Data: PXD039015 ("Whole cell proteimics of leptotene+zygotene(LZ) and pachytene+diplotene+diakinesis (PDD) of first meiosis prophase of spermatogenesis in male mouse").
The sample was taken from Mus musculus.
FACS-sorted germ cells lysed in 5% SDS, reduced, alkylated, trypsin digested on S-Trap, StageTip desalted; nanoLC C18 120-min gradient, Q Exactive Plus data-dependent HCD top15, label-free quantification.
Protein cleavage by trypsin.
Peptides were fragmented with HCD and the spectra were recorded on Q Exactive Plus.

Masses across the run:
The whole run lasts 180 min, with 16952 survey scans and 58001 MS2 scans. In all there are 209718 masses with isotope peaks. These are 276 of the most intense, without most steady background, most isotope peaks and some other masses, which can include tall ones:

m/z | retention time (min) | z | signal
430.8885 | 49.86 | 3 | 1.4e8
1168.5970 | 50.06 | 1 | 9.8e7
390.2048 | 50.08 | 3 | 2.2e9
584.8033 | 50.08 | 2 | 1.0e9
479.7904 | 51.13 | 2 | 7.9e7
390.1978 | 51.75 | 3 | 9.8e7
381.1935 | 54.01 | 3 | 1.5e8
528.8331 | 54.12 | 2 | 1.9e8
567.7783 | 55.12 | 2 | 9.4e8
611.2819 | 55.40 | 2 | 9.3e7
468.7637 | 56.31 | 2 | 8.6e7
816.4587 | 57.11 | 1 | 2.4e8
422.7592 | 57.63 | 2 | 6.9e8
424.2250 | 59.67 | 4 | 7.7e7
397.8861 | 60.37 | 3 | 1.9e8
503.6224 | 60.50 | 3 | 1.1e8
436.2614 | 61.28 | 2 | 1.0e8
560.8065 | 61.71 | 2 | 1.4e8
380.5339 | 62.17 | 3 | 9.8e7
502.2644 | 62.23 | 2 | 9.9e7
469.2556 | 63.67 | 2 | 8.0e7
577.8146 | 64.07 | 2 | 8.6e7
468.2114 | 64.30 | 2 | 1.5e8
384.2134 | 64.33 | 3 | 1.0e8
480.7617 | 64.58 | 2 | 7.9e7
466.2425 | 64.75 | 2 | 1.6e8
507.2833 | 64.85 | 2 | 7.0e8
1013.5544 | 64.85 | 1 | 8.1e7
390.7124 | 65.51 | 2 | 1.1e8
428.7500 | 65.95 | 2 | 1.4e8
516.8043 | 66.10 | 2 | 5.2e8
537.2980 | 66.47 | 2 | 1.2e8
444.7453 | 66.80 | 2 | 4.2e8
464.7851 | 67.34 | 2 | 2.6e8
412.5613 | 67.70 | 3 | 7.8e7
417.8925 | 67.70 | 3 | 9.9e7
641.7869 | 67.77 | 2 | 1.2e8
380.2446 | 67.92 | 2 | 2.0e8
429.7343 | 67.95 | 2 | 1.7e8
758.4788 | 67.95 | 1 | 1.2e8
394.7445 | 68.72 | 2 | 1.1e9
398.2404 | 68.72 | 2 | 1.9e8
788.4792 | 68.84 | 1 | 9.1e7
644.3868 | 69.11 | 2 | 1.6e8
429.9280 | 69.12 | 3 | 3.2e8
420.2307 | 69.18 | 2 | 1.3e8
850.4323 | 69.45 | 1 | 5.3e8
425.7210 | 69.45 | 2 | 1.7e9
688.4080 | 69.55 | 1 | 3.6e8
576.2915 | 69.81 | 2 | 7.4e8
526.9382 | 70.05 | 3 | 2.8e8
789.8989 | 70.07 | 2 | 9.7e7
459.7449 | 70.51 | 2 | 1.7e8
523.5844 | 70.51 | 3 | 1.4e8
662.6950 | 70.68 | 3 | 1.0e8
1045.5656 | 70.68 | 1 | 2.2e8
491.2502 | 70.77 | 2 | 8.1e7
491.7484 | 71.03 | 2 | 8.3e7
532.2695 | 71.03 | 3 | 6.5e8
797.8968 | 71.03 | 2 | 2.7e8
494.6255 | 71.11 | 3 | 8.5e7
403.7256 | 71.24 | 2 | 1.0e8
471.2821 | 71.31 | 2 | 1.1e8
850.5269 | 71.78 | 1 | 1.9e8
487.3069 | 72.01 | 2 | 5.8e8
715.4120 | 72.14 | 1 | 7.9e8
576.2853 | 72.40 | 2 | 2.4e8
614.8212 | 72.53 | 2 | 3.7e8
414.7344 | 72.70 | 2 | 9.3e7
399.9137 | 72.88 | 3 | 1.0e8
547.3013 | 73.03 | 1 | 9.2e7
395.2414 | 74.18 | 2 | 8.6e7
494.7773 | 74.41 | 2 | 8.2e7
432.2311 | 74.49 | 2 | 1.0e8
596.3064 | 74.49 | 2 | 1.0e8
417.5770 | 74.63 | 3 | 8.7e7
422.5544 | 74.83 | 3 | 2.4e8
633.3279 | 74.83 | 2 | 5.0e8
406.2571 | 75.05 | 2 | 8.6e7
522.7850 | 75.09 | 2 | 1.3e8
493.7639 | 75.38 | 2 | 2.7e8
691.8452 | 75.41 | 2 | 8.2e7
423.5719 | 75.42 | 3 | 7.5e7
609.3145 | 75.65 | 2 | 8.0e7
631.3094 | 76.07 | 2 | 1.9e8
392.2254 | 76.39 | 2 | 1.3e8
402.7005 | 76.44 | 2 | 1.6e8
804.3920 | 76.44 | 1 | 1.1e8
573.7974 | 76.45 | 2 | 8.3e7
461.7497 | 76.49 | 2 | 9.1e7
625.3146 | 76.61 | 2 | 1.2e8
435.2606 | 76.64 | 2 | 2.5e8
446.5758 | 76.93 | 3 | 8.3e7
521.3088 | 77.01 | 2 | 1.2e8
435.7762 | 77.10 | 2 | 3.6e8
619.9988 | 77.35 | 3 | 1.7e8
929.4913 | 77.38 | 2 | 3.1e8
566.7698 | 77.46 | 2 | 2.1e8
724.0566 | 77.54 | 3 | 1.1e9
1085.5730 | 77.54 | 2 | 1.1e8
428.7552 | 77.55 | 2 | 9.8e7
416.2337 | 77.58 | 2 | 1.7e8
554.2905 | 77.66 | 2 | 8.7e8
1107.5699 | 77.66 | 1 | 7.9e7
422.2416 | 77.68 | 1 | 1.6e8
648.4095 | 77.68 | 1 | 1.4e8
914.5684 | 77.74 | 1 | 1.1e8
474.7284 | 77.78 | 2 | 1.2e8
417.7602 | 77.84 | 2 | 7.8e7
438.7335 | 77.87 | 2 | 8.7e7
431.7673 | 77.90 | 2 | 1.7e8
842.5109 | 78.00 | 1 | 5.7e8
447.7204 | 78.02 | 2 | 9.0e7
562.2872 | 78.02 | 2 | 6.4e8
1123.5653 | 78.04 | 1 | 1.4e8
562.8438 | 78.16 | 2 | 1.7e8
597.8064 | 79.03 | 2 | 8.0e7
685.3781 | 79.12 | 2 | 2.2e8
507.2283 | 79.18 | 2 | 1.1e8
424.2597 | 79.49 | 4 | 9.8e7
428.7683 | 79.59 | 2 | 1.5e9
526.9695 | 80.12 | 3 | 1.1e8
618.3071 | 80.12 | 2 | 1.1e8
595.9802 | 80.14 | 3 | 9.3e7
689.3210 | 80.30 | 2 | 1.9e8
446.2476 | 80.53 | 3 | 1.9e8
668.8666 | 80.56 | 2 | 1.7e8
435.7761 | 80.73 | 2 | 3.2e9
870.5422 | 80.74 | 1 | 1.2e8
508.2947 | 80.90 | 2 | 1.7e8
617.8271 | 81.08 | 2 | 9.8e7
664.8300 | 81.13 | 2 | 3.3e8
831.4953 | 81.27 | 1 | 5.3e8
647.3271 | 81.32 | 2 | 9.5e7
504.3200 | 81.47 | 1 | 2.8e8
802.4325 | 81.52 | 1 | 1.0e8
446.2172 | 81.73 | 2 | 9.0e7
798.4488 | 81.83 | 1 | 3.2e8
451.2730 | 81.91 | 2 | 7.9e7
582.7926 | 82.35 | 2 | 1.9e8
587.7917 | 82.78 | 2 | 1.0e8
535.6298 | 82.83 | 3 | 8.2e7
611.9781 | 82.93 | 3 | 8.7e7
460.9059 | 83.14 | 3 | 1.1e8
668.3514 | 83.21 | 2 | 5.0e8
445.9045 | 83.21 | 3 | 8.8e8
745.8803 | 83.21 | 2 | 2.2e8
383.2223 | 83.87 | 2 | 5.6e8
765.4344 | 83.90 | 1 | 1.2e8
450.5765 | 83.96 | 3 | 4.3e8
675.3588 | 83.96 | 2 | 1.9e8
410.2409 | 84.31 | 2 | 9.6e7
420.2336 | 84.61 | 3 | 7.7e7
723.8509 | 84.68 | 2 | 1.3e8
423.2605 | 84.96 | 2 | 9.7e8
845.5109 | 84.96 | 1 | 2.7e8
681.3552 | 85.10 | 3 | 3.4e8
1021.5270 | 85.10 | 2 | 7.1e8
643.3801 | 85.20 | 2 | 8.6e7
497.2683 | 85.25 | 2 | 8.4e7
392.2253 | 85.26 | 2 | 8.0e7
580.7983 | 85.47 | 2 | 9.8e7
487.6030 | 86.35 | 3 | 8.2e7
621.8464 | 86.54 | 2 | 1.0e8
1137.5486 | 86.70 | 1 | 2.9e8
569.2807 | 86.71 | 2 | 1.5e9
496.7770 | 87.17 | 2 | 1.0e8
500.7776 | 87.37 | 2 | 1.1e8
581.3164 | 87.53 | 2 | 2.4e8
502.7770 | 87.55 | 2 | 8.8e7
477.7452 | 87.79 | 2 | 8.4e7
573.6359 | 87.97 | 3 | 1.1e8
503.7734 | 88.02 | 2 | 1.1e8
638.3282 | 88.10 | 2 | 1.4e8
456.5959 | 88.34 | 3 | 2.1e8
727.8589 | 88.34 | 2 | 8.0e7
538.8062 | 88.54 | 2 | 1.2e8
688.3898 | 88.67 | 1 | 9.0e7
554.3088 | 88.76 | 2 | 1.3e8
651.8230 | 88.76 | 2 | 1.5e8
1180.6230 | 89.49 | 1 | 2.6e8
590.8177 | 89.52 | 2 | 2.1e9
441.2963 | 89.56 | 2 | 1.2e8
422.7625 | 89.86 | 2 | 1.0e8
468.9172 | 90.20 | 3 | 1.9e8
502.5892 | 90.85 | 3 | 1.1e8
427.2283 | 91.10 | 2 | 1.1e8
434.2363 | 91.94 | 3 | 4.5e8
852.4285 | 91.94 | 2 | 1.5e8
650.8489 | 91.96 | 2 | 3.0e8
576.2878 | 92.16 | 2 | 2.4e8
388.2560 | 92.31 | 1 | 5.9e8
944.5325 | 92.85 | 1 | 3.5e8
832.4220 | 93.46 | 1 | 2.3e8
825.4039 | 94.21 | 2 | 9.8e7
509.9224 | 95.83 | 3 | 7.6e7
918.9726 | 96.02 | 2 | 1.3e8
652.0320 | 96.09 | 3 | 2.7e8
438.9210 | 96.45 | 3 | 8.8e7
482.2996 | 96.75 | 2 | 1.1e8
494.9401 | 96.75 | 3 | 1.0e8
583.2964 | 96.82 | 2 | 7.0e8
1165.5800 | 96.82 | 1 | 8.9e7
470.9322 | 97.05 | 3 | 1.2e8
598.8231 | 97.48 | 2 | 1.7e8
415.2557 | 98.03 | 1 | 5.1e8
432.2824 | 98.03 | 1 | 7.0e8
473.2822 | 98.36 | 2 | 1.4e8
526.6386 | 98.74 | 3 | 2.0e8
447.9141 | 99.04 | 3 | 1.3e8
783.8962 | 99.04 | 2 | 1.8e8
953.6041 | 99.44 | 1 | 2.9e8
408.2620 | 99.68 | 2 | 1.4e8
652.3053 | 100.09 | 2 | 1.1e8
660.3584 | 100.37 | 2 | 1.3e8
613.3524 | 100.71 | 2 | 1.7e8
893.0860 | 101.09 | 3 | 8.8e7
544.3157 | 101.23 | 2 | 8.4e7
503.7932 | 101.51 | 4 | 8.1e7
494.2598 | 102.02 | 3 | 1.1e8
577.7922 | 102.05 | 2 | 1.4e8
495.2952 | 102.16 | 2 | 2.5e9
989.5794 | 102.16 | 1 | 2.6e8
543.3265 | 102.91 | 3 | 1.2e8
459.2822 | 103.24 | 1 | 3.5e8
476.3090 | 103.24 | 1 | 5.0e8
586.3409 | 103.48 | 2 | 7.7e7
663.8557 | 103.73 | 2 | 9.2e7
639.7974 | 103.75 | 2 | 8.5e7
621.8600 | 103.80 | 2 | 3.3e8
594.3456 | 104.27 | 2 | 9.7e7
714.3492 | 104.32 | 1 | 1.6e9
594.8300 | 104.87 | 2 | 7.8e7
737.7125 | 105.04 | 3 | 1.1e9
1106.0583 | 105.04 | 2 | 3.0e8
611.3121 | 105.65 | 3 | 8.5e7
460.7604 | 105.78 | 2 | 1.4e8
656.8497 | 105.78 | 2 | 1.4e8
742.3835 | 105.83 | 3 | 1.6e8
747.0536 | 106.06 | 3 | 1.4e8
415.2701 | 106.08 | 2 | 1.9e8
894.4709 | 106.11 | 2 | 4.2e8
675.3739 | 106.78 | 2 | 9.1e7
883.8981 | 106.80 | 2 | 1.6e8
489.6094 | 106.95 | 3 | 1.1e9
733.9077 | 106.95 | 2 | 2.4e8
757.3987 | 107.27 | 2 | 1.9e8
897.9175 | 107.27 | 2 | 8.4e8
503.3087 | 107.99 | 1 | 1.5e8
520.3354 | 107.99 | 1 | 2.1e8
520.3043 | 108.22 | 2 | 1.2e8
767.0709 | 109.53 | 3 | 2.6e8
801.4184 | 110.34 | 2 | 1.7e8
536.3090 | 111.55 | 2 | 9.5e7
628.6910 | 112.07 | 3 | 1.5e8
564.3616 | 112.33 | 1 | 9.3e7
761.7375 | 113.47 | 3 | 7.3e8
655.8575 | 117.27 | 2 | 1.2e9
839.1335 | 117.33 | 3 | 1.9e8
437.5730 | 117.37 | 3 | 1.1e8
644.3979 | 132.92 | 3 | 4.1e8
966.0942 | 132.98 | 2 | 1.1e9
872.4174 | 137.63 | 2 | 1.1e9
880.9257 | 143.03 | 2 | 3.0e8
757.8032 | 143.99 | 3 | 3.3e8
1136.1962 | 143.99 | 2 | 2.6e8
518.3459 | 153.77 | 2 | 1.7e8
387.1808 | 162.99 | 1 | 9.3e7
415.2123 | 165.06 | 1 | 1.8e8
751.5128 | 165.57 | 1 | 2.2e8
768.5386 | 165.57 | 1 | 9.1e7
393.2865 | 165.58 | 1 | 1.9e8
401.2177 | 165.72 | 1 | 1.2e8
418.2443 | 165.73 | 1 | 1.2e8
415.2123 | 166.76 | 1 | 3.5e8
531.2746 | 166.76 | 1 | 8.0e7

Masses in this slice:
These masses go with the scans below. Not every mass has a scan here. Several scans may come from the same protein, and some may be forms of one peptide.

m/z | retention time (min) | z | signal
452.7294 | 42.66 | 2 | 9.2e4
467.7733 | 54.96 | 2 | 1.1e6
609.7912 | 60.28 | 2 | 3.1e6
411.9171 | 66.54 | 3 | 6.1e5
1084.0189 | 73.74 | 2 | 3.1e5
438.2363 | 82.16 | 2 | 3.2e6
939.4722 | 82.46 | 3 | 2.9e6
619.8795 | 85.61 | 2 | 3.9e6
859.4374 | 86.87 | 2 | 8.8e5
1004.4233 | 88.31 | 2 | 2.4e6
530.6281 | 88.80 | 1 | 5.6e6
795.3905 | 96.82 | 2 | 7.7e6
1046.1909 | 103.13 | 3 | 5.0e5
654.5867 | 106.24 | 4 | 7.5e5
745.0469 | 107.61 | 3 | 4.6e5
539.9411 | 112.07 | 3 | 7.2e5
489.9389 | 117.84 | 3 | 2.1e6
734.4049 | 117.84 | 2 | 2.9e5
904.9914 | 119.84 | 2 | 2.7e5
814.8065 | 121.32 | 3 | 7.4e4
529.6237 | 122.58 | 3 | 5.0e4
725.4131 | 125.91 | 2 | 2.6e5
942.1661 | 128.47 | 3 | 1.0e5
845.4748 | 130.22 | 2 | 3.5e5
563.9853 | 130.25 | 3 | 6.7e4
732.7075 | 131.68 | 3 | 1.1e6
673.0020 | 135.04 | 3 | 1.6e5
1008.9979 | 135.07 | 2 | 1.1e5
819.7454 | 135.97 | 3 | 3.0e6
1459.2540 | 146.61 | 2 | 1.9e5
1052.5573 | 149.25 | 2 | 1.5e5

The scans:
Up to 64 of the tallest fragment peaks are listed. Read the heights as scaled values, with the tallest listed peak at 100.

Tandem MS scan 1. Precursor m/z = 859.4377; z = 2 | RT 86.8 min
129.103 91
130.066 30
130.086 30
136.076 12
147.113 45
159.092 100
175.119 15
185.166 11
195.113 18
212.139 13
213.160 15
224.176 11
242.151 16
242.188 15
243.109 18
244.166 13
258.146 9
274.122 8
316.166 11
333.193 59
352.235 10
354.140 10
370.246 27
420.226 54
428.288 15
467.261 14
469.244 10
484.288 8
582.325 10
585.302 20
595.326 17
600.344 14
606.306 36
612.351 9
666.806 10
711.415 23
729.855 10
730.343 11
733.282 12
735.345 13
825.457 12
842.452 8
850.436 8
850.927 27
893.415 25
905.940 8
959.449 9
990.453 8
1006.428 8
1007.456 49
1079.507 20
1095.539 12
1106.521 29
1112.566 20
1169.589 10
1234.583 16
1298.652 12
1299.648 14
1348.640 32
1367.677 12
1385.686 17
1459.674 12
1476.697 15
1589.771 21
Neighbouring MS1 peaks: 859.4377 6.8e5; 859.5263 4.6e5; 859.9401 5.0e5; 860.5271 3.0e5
Peptide matches:
- KLQNQVNGTEWSWK [99%]
What each peak is: 129.10 y1-H2O, 130.09 y1-NH3, 147.11 y1, 159.09 Imm-W, 224.18 b2-H2O, 242.15 int. LQ, 242.19 b2, 243.11 int. QN, 316.17 y2-NH3, 333.19 y2, 352.24 b3-H2O, 370.25 b3, 420.23 y3, 467.26 b4-NH3, 484.29 b4, 595.33 b5-NH3, 606.31 y4, 612.35 b5, 711.42 b6, 729.86 y12-H2O^2, 730.34 y12-NH3^2, 735.35 y5, 825.46 b7, 850.44 precursor-H2O^2, 850.93 precursor-NH3^2, 893.42 y7, 1007.46 y8, 1095.54 b10-NH3, 1106.52 y9, 1112.57 b10, 1234.58 y10, 1298.65 b11, 1299.65 b11 M+1, 1348.64 y11, 1367.68 b12-H2O, 1385.69 b12, 1459.67 y12-NH3, 1476.70 y12, 1589.77 y13

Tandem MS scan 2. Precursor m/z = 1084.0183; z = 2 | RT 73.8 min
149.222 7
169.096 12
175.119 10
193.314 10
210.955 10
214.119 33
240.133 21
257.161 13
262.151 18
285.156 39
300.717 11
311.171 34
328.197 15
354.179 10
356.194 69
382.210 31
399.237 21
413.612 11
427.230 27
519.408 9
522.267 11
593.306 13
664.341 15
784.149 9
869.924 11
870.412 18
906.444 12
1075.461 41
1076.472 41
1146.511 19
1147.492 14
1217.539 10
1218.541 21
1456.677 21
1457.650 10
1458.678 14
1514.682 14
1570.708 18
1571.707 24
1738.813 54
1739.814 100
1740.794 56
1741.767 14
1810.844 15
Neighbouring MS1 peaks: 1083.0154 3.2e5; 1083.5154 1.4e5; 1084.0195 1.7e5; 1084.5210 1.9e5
Peptide matches:
- AAAAAAPAGGPAAAAPSGENEAESR via the M+2 peak [90%]
What each peak is: 175.12 y1, 214.12 b3, 240.13 int. AAP, 257.16 a4, 262.15 y2, 285.16 b4, 311.17 int. AAAP, 328.20 a5, 356.19 b5, 382.21 int. PAAAA, 399.24 a6, 427.23 b6, 1075.46 y10, 1076.47 y10 M+1, 1146.51 y11, 1217.54 y12, 1218.54 y12 M+1, 1456.68 y15, 1570.71 y17, 1571.71 y17 M+1, 1738.81 y19, 1739.81 y19 M+1

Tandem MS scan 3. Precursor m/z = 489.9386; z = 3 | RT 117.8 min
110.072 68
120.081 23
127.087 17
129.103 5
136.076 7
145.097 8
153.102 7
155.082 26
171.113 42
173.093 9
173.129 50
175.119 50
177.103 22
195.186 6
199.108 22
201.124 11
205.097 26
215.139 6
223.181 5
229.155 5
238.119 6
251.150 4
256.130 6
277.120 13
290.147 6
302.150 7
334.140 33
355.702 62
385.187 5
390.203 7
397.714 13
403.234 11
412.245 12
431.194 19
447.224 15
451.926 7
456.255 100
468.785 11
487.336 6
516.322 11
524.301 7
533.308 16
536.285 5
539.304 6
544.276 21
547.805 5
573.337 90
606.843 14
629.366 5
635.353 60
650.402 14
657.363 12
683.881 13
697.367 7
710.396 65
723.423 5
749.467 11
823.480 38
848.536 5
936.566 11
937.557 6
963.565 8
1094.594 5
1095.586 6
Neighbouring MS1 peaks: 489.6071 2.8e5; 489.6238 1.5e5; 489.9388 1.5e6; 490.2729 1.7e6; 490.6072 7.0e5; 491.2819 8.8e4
Peptide matches:
- TPGFEIIHGLLDR [99%]
What each peak is: 110.07 Imm-H, 120.08 Imm-F, 127.09 int. PG-CO, 155.08 int. PG, 171.11 a2, 175.12 y1, 177.10 int. GF-CO, 199.11 b2, 205.10 int. GF, 238.12 b3-H2O, 251.15 int. IH, 256.13 b3, 277.12 int. FE, 290.15 y2, 302.15 int. PGF, 334.14 int. GFE, 355.70 y6^2, 385.19 b4-H2O, 390.20 int. FEI, 403.23 y3, 412.25 y7^2, 431.19 int. PGFE, 447.22 int. GFEI, 456.26 y12^3, 468.79 y8^2, 524.30 y9-H2O^2, 533.31 y9^2, 544.28 int. PGFEI, 573.34 y5, 606.84 y10^2, 635.35 y11^2, 657.36 int. PGFEII, 683.88 y12^2, 710.40 y6, 823.48 y7, 936.57 y8

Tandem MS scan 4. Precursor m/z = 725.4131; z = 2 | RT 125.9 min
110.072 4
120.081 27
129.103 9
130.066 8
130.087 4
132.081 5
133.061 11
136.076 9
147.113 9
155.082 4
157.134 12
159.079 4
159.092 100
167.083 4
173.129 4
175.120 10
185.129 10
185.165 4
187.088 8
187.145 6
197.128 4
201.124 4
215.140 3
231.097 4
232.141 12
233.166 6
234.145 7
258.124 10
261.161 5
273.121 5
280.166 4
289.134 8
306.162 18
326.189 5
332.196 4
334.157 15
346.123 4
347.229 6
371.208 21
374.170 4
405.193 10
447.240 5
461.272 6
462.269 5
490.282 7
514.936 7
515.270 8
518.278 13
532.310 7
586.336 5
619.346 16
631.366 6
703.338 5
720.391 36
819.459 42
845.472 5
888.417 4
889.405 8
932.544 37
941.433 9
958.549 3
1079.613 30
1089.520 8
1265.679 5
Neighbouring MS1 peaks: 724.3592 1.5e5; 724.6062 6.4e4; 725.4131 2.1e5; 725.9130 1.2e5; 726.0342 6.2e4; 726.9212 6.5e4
Peptide matches:
- LAWFLVTSANLSK [99%]
What each peak is: 120.08 Imm-F, 129.10 y1-H2O, 130.09 y1-NH3, 147.11 y1, 157.13 a2, 159.08 int. SA, 159.09 Imm-W, 173.13 int. VT-CO, 185.13 b2, 201.12 int. VT, 233.17 int. FL-CO, 234.15 y2, 258.12 int. AW, 261.16 int. FL, 273.12 int. SAN, 306.16 int. WF-CO, 334.16 int. WF, 347.23 y3, 371.21 b3, 374.17 int. TSAN, 405.19 int. AWF, 447.24 int. WFL, 461.27 y4, 490.28 a4, 518.28 b4, 532.31 y5, 619.35 y6, 631.37 b5, 720.39 y7, 819.46 y8, 932.54 y9, 1079.61 y10

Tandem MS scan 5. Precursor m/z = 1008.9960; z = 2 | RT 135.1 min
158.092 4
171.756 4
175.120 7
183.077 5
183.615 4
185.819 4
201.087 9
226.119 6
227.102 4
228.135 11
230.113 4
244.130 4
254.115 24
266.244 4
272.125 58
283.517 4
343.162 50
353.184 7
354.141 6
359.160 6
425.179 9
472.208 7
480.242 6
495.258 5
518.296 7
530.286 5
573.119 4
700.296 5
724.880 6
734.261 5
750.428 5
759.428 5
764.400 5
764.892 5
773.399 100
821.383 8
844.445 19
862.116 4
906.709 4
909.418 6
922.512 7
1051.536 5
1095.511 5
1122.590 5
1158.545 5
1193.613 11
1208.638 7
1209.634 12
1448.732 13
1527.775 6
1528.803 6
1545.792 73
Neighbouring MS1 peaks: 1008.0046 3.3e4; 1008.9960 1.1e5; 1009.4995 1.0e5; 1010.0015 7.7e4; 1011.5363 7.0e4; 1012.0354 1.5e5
Peptide matches:
- [Acetyl]-ASAAEPPGTAAEYLQELTR [90%]
What each peak is: 158.09 y1-NH3, 175.12 y1, 183.08 b2-H2O, 201.09 b2, 227.10 int. EP, 230.11 int. SAA, 244.13 a3, 254.12 b3-H2O, 272.13 b3, 343.16 b4, 353.18 int. PPGT, 359.16 int. SAAE, 472.21 b5, 495.26 int. PPGTAA, 518.30 y4, 724.88 y13^2, 759.43 y6, 764.40 y14-H2O^2, 764.89 y14-NH3^2, 773.40 y14^2, 922.51 y7, 1051.54 y8, 1095.51 b12, 1122.59 y9, 1193.61 y10, 1448.73 y13, 1527.78 y14-H2O, 1545.79 y14

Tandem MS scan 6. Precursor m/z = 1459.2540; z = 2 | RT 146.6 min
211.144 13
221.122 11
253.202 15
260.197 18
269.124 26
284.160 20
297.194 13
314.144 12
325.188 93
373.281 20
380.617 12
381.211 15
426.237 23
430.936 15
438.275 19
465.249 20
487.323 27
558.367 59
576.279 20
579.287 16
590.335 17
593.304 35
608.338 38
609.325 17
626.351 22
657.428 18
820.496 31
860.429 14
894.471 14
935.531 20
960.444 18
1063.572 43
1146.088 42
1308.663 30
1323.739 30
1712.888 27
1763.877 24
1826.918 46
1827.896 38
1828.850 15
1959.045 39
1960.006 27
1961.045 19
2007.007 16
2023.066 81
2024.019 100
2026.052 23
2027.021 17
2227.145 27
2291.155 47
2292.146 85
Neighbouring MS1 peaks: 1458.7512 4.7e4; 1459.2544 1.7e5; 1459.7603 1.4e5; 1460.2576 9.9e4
Peptide matches:
- ISTPLNPGNPVNNQM[Oxidation]FIQDYVANLLK via the M+1 peak [90%]
- ISTPLNPGNPVN[Deamidated]NQM[Oxidation]FIQDYVANLLK [5%]
What each peak is under the best match: 211.14 int. PL, 260.20 y2, 269.12 int. NPG, 284.16 b3-H2O, 325.19 int. PLN, 373.28 y3, 381.21 b4-H2O, 426.24 int. TPLN, 465.25 int. PGNPV, 487.32 y4, 558.37 y5, 579.29 int. PGNPVN, 593.30 int. PLNPGN, 608.34 b6-H2O, 609.33 b6-NH3, 626.35 b6, 657.43 y6, 820.50 y7, 894.47 b9, 935.53 y8, 1063.57 y9, 1146.09 y20^2, 1323.74 y11, 1712.89 y14, 1826.92 y15, 1959.05 y17-CH4SO, 2023.07 y17, 2227.15 y20-CH4SO, 2291.16 y20, 2292.15 y20 M+1

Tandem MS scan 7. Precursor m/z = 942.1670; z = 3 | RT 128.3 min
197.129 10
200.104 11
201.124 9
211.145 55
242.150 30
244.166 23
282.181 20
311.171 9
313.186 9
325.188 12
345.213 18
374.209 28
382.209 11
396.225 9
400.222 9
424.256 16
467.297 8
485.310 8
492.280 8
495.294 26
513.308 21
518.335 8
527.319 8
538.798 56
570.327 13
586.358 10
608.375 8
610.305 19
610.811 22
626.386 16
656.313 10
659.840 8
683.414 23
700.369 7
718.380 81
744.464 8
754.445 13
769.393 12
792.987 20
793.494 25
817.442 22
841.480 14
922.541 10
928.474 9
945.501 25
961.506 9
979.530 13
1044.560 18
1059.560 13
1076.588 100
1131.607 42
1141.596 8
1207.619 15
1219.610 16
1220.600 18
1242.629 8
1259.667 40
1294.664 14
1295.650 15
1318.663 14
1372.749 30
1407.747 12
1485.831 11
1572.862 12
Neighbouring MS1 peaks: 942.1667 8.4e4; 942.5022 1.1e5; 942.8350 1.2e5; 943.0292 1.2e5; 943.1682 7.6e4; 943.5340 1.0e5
Peptide matches:
- PLYPVIYDSNGVVLSMPPIINGNHSK [99%]
What each peak is: 211.15 b2, 374.21 b3, 495.29 int. PIING, 538.80 y10^2, 570.33 b5, 656.31 y6, 683.41 b6, 769.39 y7, 961.51 b8, 979.53 y9, 1059.56 y10-NH3, 1076.59 y10, 1207.62 y11, 1219.61 b11, 1294.66 y12, 1318.66 b12, 1407.75 y13

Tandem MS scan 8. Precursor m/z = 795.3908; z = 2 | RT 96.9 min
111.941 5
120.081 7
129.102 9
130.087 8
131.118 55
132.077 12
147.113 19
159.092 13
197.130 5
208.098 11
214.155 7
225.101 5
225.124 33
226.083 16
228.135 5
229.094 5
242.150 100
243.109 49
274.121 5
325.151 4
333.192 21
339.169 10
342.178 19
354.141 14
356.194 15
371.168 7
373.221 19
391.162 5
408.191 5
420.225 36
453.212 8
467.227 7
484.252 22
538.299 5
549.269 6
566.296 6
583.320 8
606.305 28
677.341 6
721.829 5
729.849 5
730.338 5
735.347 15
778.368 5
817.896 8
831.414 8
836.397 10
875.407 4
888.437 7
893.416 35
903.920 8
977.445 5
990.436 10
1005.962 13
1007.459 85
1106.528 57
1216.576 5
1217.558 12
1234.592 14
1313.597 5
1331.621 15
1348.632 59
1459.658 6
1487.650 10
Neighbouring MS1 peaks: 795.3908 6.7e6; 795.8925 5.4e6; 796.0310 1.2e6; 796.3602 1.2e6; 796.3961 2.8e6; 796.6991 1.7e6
Compared with scan 1, this peptide measures about 128.09 Da lighter. Shared peaks include scan 1's y3, y4, y5, y7, y8, y9, y10 and y11. Moved by the same mass: that scan's b3 to 242.15 (b2 here), b4 to 356.19 (b3 here), b5 to 484.25 (b4 here), b6 to 583.32 (b5 here).
Peptide matches:
- LQNQVNGTEWSWK [99%]
What each peak is: 129.10 y1-H2O, 130.09 y1-NH3, 147.11 y1, 159.09 Imm-W, 214.16 a2, 225.12 b2-NH3, 228.14 int. QV, 242.15 b2, 243.11 int. QN, 274.12 int. WS, 333.19 y2, 339.17 b3-NH3, 342.18 int. NQV, 356.19 b3, 371.17 int. QNQ, 420.23 y3, 467.23 b4-NH3, 484.25 b4, 566.30 b5-NH3, 583.32 b5, 606.31 y4, 729.85 y12-H2O^2, 730.34 y12-NH3^2, 735.35 y5, 836.40 y6, 875.41 y7-H2O, 893.42 y7, 990.44 y8-NH3, 1007.46 y8, 1106.53 y9, 1216.58 y10-H2O, 1217.56 y10-NH3, 1234.59 y10, 1348.63 y11, 1459.66 y12-NH3

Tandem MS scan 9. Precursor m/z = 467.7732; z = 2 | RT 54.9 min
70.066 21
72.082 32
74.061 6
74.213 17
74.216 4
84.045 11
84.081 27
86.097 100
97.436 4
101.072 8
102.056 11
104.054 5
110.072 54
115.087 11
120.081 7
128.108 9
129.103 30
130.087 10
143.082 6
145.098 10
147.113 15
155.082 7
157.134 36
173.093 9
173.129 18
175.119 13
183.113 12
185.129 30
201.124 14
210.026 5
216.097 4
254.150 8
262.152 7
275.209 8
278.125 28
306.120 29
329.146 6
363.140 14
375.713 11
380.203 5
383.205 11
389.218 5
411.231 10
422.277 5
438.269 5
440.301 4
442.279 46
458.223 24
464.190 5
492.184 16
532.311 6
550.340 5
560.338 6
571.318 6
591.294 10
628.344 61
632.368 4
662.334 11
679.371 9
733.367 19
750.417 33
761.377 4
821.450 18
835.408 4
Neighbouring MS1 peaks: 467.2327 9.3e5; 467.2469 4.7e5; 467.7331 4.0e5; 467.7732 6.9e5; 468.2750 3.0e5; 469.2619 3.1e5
Peptide matches:
- LAAEQFKK [98%]
What each peak is: 84.05 Imm-E-H2O, 84.08 Imm-K-NH3, 86.10 Imm-L/I, 101.07 Imm-Q, 102.06 Imm-E, 120.08 Imm-F, 129.10 y1-H2O, 130.09 y1-NH3, 147.11 y1, 157.13 a2, 185.13 b2, 275.21 y2, 329.15 int. AEQ, 375.71 y6^2, 411.23 y7^2, 422.28 y3, 550.34 y4, 750.42 y6, 821.45 y7
Likely co-fragmented peptide: VTAAAMAGNK (2+), giving 201.12 b2, 389.22 y4, 591.29 y6, 662.33 y7, 733.37 y8

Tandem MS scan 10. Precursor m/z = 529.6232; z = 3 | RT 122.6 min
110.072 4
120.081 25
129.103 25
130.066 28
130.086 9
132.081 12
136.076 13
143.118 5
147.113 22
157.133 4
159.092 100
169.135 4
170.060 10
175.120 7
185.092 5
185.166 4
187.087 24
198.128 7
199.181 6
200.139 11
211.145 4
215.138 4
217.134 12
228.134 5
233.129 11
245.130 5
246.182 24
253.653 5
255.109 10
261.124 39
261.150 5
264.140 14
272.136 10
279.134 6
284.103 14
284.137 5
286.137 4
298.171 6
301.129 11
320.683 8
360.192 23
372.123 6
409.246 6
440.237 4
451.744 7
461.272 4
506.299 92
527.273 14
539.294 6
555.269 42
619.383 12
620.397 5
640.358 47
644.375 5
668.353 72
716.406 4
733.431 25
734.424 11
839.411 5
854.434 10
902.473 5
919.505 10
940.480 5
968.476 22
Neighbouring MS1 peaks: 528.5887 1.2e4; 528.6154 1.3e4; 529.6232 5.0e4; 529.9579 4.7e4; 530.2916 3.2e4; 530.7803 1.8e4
Peptide matches:
- DRPWIWNIPYVK [99%]
What each peak is: 129.10 y1-H2O, 130.09 y1-NH3, 136.08 Imm-Y, 147.11 y1, 159.09 Imm-W, 200.14 int. NI-CO, 211.15 int. IP, 228.13 int. NI, 233.13 int. PY-CO, 246.18 y2, 253.65 y4^2, 255.11 b2-NH3, 261.12 int. PY, 272.14 b2, 301.13 int. WN, 360.19 int. PYV, 409.25 y3, 451.74 y7-NH3^2, 506.30 y4, 527.27 a4, 555.27 b4, 619.38 y5, 640.36 a5, 668.35 b5, 716.41 y6-NH3, 733.43 y6, 854.43 b6, 902.47 y7-NH3, 919.51 y7, 940.48 a7, 968.48 b7

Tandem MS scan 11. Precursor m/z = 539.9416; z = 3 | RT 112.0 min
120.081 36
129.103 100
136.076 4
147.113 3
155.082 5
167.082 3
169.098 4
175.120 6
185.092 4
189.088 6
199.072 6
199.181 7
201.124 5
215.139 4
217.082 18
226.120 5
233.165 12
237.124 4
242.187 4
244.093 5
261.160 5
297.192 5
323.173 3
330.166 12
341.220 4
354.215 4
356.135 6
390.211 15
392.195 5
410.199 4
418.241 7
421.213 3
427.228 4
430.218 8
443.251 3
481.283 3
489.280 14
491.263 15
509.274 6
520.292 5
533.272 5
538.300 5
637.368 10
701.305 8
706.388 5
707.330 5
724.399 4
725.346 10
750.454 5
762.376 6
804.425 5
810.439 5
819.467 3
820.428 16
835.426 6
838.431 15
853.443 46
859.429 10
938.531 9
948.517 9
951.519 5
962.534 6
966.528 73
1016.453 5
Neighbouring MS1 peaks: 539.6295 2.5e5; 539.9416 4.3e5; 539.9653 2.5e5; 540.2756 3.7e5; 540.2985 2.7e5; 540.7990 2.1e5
Peptide matches:
- HW[Dioxidation]PTFISDIVGASR [40%]
What each peak is: 120.08 Imm-F, 175.12 y1, 356.14 b2, 390.21 y4, 489.28 y5, 701.31 b5, 804.43 y8, 1016.45 b8

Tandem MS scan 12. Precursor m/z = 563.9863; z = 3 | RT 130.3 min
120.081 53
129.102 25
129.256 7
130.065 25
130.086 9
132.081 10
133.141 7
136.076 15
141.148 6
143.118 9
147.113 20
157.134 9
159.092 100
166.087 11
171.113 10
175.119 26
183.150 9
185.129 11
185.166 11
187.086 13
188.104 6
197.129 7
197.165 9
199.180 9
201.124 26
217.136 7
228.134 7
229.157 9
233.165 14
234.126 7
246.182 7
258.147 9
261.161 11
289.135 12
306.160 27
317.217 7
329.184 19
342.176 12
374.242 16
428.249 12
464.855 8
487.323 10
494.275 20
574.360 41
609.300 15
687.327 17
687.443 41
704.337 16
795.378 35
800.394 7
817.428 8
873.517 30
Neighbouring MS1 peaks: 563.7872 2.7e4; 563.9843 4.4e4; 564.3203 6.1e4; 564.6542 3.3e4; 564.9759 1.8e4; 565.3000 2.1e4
Peptide matches:
- IFNTNNLWISLGAVK [99%]
What each peak is: 120.08 Imm-F, 129.10 y1-H2O, 130.09 y1-NH3, 143.12 int. LG-CO, 147.11 y1, 159.09 Imm-W, 171.11 int. LG, 201.12 int. IS, 228.13 int. NL, 229.16 y2-NH3, 233.17 a2, 246.18 y2, 258.15 int. SLG, 261.16 b2, 317.22 y3, 329.18 int. SLGA, 342.18 int. NNL, 374.24 y4, 487.32 y5, 574.36 y6, 687.44 y7, 704.34 b6, 800.39 b7-NH3, 817.43 b7, 873.52 y8

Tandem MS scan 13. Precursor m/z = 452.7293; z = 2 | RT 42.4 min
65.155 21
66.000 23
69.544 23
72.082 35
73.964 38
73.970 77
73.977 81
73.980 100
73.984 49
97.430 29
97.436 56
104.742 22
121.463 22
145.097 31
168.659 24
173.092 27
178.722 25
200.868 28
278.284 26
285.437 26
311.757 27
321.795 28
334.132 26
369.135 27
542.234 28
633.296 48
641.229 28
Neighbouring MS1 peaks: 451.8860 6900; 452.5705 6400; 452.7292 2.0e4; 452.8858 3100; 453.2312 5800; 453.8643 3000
Peptide matches:
- ATVNQDTR [90%]
What each peak is: 72.08 Imm-V, 145.10 a2, 173.09 b2, 633.30 y5

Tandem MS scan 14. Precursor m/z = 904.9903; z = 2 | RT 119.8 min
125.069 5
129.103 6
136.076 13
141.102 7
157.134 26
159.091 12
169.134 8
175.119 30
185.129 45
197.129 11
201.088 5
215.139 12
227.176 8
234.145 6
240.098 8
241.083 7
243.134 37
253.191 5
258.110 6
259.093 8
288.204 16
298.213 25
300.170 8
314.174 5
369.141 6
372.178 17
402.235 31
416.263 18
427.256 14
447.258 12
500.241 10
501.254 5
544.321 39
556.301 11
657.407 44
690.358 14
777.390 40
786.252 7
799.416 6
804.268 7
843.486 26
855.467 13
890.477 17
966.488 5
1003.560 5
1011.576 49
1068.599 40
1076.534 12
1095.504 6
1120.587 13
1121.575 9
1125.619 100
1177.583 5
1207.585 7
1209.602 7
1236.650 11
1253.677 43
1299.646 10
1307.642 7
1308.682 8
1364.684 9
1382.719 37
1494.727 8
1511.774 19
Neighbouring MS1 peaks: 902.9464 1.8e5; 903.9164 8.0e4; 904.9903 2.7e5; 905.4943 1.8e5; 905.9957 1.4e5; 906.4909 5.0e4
Peptide matches:
- AILEEQGGPAWLQQLR [99%]
What each peak is: 157.13 a2, 159.09 Imm-W, 175.12 y1, 185.13 b2, 215.14 int. LE-CO, 227.18 int. IL, 240.10 int. EQ-H2O, 241.08 int. EE-H2O, 243.13 int. LE, 258.11 int. EQ, 259.09 int. EE, 288.20 y2, 298.21 b3, 300.17 int. WL, 372.18 int. LEE, 416.26 y3, 427.26 b4, 544.32 y4, 556.30 b5, 657.41 y5, 843.49 y6, 966.49 b10, 1011.58 y8, 1068.60 y9, 1125.62 y10, 1236.65 y11-NH3, 1253.68 y11, 1382.72 y12, 1494.73 y13-NH3, 1511.77 y13

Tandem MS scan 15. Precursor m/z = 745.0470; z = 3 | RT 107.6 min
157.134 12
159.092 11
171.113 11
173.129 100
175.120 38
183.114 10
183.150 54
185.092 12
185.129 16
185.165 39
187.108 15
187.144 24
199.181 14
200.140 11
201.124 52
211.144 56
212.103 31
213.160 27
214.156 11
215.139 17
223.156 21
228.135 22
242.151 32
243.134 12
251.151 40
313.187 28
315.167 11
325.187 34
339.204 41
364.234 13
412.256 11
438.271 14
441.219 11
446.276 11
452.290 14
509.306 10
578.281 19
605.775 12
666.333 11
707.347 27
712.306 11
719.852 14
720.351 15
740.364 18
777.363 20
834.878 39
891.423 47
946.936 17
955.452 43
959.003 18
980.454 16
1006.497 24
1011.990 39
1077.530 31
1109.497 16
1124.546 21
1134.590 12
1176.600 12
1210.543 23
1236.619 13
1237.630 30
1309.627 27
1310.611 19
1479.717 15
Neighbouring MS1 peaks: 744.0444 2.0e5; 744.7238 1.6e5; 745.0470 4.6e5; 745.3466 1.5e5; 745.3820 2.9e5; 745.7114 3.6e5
Peptide matches:
- LPLQLDDAIRPEVEGEED[Dehydrated]GR [15%]
- LPLQLDDAIRPEVEGEE[Dehydrated]DGR [5%]
- LPLQLDDAIRPEVEGE[Dehydrated]EDGR [5%]
- LPLQLDDAIRPEVE[Dehydrated]GEEDGR [5%]
What each peak is under the best match: 175.12 y1, 183.15 a2, 211.14 b2, 339.20 int. PLQ, 452.29 b4, 707.35 y19^3, 719.85 y13^2, 720.35 y13^2 M+1, 777.36 y14^2, 834.88 y15^2, 891.42 y16^2, 946.94 y17-NH3^2, 955.45 y17^2, 1011.99 y18^2

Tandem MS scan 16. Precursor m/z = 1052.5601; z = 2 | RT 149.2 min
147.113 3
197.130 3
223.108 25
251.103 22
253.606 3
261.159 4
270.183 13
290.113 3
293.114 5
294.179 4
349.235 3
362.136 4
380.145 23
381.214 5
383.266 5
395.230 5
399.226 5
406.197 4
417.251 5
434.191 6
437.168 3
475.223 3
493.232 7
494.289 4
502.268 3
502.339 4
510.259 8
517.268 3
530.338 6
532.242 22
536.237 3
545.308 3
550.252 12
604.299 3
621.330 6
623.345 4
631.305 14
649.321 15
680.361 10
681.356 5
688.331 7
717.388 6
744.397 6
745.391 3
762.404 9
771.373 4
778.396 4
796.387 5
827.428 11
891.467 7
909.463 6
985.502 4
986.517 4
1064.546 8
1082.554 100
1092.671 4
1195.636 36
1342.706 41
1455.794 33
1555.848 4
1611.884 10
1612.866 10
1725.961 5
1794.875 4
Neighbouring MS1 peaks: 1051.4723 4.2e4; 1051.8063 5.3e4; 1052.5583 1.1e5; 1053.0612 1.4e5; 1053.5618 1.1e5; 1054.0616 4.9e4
Peptide matches:
- SYELGVLFLPSAFGLDTFK [99%]
What each peak is: 147.11 y1, 223.11 a2, 251.10 b2, 261.16 int. LF, 270.18 int. LGV, 293.11 int. YE, 294.18 y2, 362.14 b3-H2O, 380.15 b3, 383.27 int. LGVL, 395.23 y3, 399.23 int. ELGV, 406.20 int. YEL, 417.25 int. GVLF, 475.22 b4-H2O, 493.23 b4, 510.26 y4, 532.24 b5-H2O, 550.25 b5, 623.35 y5, 631.31 b6-H2O, 649.32 b6, 680.36 y6, 744.40 b7-H2O, 762.40 b7, 827.43 y7, 891.47 b8-H2O, 909.46 b8, 985.50 y9, 1064.55 y10-H2O, 1082.55 y10, 1195.64 y11, 1342.71 y12, 1455.79 y13, 1611.88 y15

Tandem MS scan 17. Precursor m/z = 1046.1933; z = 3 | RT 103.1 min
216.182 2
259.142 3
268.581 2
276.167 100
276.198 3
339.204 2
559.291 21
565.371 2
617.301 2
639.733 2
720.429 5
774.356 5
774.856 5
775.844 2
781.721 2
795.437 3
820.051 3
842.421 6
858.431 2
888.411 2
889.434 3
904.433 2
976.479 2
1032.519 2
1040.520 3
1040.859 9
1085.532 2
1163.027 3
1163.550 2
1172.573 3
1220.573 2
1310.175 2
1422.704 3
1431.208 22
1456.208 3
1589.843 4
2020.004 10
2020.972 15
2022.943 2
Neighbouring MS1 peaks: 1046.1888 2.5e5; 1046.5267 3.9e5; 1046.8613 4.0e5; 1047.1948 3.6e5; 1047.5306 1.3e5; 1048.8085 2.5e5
Peptide matches:
- LPLQLDDAIRPEVEGEEDGRATVNQDTR [90%]
What each peak is: 259.14 y2-NH3, 276.17 y2, 339.20 int. PLQ, 559.29 y10^2, 565.37 b5, 774.36 y14^2, 774.86 y14^2 M+1, 795.44 b7, 888.41 y16^2, 904.43 y8, 1040.52 precursor-NH3^3, 1040.86 precursor-NH3^3 M+1, 1220.57 y22-NH3^2, 1422.70 b26-NH3^2, 1431.21 b26^2, 1589.84 b14, 2020.00 b18

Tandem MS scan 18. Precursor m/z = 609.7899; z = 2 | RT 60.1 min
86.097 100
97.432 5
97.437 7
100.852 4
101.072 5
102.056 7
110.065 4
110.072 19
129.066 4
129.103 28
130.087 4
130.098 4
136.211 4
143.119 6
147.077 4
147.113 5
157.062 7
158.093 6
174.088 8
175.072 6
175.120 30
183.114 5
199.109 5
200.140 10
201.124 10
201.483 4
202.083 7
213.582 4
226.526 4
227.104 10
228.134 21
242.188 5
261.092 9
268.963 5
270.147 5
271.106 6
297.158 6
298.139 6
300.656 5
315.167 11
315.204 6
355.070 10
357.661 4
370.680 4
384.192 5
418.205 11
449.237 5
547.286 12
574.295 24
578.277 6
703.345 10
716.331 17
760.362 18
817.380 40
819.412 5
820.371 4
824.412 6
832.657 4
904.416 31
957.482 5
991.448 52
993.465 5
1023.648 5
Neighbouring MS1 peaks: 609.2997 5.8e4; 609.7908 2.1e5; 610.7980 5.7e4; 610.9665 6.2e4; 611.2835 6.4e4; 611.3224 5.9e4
Peptide matches:
- GGISSGGEGVQDR [99%]
What each peak is: 86.10 Imm-L/I, 101.07 Imm-Q, 102.06 Imm-E, 147.08 int. SS-CO, 157.06 int. SS-H2O, 158.09 y1-NH3, 175.07 int. SS, 175.12 y1, 183.11 int. IS-H2O, 200.14 a3, 201.12 int. IS, 202.08 int. SGG, 228.13 b3, 297.16 b4-H2O, 315.17 b4, 384.19 b5-H2O, 418.21 y3, 574.30 y5, 703.35 y6, 760.36 y7, 817.38 y8, 904.42 y9, 991.45 y10

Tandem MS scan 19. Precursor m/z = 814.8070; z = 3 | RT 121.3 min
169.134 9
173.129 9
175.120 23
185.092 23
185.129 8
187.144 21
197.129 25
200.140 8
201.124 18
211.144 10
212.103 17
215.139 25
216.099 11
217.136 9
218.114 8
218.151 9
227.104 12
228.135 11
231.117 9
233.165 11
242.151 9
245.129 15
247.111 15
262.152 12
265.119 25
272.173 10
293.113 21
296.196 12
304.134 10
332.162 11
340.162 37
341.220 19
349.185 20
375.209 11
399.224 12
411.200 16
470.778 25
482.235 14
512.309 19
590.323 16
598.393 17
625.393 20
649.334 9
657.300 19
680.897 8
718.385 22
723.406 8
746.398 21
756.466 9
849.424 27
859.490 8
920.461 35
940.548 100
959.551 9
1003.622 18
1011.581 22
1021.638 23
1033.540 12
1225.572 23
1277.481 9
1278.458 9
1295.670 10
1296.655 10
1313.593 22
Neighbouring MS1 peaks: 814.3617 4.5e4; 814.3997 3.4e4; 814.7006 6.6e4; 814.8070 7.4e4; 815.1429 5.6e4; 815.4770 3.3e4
Peptide matches:
- LPTTVLPISVPNQAAPSSAPVAIAK [90%]
What each peak is: 200.14 y2-H2O, 201.12 y2-NH3, 211.14 b2, 218.15 y2, 340.16 int. PNQ, 399.22 int. PTTV, 411.20 int. PNQA, 470.78 y10^2, 482.24 int. PNQAA, 512.31 b5, 598.39 y6, 625.39 b6, 756.47 y8, 940.55 y10, 1003.62 b10-H2O, 1011.58 y11, 1021.64 b10

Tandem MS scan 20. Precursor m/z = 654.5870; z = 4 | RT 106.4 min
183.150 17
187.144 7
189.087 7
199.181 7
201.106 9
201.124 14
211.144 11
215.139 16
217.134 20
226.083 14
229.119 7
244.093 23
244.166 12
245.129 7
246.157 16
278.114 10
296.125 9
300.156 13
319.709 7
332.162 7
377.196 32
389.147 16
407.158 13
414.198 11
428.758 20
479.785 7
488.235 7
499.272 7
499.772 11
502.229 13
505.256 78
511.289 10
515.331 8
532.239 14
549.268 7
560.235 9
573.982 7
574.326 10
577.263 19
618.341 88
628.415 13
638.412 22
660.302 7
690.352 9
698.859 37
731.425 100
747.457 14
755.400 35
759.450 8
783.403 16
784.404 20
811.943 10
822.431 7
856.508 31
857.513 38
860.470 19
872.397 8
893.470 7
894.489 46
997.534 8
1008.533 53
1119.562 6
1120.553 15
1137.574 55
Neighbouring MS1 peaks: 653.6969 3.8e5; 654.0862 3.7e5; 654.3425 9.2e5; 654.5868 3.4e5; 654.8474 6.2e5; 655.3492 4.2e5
Peptide matches:
- ESPFSTSASPLLSGSQHFDIPPRR via the M+2 peak [60%]
What each peak is: 189.09 a2, 296.13 b3-H2O, 319.71 y5^2, 573.98 y15^3, 638.41 y5, 690.35 y12-NH3^2, 698.86 y12^2, 755.40 y13^2, 811.94 y14^2, 860.47 y15^2

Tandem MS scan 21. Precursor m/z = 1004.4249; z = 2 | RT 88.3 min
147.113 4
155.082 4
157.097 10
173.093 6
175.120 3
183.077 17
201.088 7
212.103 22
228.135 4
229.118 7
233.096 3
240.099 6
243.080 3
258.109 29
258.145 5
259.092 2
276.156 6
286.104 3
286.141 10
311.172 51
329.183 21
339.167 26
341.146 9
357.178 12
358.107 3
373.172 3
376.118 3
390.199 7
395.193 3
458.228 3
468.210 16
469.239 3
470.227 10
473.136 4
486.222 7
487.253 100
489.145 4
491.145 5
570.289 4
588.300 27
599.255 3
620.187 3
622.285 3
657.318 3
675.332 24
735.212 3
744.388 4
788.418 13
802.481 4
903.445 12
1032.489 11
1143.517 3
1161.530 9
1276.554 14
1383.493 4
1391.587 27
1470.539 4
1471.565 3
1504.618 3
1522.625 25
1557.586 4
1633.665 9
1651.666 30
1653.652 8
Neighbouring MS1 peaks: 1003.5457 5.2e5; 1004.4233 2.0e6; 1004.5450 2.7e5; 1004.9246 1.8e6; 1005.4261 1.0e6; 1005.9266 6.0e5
Peptide matches:
- EAGVEMDDEEDLSTPNEK [99%]
What each peak is: 147.11 y1, 157.10 int. GV, 173.09 a2, 183.08 b2-H2O, 201.09 b2, 212.10 int. PN, 228.14 int. AGV, 229.12 int. VE, 240.10 b3-H2O, 258.11 b3, 258.15 y2-H2O, 259.09 int. EE, 276.16 y2, 286.14 int. GVE, 329.18 a4, 339.17 b4-H2O, 341.15 int. PNE, 357.18 b4, 358.11 int. EMD-H2O, 373.17 y3-NH3, 376.12 int. EMD, 390.20 y3, 458.23 a5, 468.21 b5-H2O, 469.24 y4-H2O, 470.23 y4-NH3, 486.22 b5, 487.25 y4, 489.15 int. DDEE, 491.15 int. EMDD, 570.29 y5-H2O, 588.30 y5, 599.26 b6-H2O, 657.32 y6-H2O, 675.33 y6, 788.42 y7, 903.45 y8, 1032.49 y9, 1143.52 y10-H2O, 1161.53 y10, 1276.55 y11, 1391.59 y12, 1504.62 y13-H2O, 1522.63 y13, 1633.67 y14-H2O, 1651.67 y14

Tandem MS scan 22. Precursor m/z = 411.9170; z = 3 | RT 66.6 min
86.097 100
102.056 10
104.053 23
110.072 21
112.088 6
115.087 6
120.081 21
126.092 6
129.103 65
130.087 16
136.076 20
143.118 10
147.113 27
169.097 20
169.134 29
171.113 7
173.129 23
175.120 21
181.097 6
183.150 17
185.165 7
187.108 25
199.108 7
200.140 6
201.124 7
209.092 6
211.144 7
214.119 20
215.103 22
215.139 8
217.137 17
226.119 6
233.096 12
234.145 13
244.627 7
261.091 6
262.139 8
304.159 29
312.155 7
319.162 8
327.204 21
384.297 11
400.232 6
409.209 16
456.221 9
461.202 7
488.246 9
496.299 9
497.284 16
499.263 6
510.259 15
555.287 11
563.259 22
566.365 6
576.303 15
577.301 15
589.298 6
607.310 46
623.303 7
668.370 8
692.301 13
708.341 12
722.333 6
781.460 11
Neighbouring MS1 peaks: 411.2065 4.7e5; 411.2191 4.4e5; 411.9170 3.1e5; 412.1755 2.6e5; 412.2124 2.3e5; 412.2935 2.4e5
Peptide matches:
- KNPILLVHGDK [99%]
What each peak is: 86.10 Imm-L/I, 110.07 Imm-H, 129.10 y1-H2O, 130.09 y1-NH3, 147.11 y1, 226.12 b2-NH3, 262.14 y2, 319.16 y3, 456.22 y4, 496.30 y9^2, 555.29 y5, 566.37 b5, 668.37 y6, 781.46 y7

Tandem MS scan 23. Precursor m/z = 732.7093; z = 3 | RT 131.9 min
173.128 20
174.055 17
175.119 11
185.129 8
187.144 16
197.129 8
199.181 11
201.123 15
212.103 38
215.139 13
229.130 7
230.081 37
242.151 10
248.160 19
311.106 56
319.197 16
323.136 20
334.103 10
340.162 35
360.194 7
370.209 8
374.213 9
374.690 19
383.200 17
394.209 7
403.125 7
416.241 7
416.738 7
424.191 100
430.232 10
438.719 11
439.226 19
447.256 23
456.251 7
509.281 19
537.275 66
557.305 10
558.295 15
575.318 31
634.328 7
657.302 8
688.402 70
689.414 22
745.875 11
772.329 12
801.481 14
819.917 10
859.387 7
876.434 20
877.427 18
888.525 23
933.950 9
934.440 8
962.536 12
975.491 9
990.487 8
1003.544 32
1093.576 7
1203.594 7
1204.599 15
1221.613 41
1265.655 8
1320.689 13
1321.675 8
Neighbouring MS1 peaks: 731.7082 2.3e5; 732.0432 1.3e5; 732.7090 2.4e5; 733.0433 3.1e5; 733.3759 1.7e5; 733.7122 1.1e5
Peptide matches:
- YM[Oxidation]LLPNQVW[Dioxidation]DSIIQQATK [90%]
What each peak is: 173.13 int. SI-CO, 201.12 int. SI, 212.10 int. PN, 242.15 int. IQ, 248.16 y2, 311.11 b2, 319.20 y3, 334.10 int. W[Dioxidation]D, 340.16 int. PNQ, 360.19 b3-CH4SO, 370.21 int. IQQ, 374.21 int. M[Oxidation]LL, 424.19 b3, 430.23 y4-NH3, 447.26 y4, 509.28 a4, 537.28 b4, 557.31 y5-H2O, 558.30 y5-NH3, 575.32 y5, 634.33 b5, 657.30 int. PNQVW[Dioxidation], 688.40 y6, 772.33 int. PNQVW[Dioxidation]D, 801.48 y7, 876.43 b7, 888.53 y8, 975.49 b8, 1003.54 y9, 1203.59 y10-H2O, 1204.60 y10-NH3, 1221.61 y10, 1320.69 y11

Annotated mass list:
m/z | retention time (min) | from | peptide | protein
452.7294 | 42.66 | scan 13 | ATVNQDTR | Dars1
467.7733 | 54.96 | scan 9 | LAAEQFKK | Akap8
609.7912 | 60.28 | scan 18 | GGISSGGEGVQDR | Akap8
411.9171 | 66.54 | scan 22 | KNPILLVHGDK | Tdp1
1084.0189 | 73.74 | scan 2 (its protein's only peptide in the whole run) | AAAAAAPAGGPAAAAPSGENEAESR via the M+2 peak | Trim24 (rests on one peptide)
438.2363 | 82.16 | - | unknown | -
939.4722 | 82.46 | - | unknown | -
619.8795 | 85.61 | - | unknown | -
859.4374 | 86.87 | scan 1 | KLQNQVNGTEWSWK | Xpo1
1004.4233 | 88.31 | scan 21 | EAGVEMDDEEDLSTPNEK | Dars1
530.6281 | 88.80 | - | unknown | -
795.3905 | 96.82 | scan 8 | LQNQVNGTEWSWK | Xpo1
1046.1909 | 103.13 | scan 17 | LPLQLDDAIRPEVEGEEDGRATVNQDTR | Dars1
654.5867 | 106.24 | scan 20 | ESPFSTSASPLLSGSQHFDIPPRR via the M+2 peak (uncertain) | Xpo1, if the peptide is right
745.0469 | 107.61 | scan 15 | LPLQLDDAIRPEVEGEED[Dehydrated]GR (only a guess) | Dars1, if the peptide is right
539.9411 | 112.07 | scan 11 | HW[Dioxidation]PTFISDIVGASR (only a guess) | Xpo1, if the peptide is right
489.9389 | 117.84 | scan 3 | TPGFEIIHGLLDR | Farsb
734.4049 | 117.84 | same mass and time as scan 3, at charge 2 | TPGFEIIHGLLDR | Farsb
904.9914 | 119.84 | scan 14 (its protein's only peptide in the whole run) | AILEEQGGPAWLQQLR | Ogg1 (rests on one peptide)
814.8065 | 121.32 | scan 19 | LPTTVLPISVPNQAAPSSAPVAIAK | Yeats2
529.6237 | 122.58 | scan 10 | DRPWIWNIPYVK | Tdp1
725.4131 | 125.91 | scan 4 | LAWFLVTSANLSK | Tdp1
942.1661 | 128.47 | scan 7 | PLYPVIYDSNGVVLSMPPIINGNHSK | Farsb
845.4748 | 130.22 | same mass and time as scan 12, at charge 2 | IFNTNNLWISLGAVK | Ugp2
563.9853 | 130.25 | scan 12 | IFNTNNLWISLGAVK | Ugp2
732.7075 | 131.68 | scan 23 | YM[Oxidation]LLPNQVW[Dioxidation]DSIIQQATK | Xpo1
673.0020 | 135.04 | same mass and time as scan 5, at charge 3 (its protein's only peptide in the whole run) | [Acetyl]-ASAAEPPGTAAEYLQELTR | Iqsec1 (rests on one peptide)
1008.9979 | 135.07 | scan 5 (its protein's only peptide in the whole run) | [Acetyl]-ASAAEPPGTAAEYLQELTR | Iqsec1 (rests on one peptide)
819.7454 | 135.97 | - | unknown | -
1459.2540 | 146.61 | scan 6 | ISTPLNPGNPVNNQM[Oxidation]FIQDYVANLLK via the M+1 peak | Xpo1
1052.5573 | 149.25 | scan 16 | SYELGVLFLPSAFGLDTFK | Tdp1

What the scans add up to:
- Scans 1, 6, 8 and 23: 4 peptides of Exportin-1 (Xpo1, Q6P5F9). These scans cover residues 479-492, 657-674 and 958-983 of its 1071 residues. Scans 11 and 20 may belong here too.
- Scans 3 and 7: 2 peptides of Phenylalanine--tRNA ligase beta subunit (Farsb, Q9WUA2). These scans cover residues 218-243 and 505-517 of its 589 residues.
- Scans 4, 10, 16 and 22: 4 peptides of Tyrosyl-DNA phosphodiesterase 1 (Tdp1, Q8BJ37). These scans cover residues 222-232, 508-520, 537-555 and 586-597 of its 609 residues.
- Scans 9 and 18: 2 peptides of A-kinase anchor protein 8 (Akap8, Q9DBR0). These scans cover residues 110-122 and 507-514 of its 687 residues.
- Scans 13, 17 and 21: 3 peptides of Aspartate--tRNA ligase, cytoplasmic (Dars1, Q922B2). These scans cover residues 152-179 and 357-374 of its 501 residues. Scan 15 may belong here too.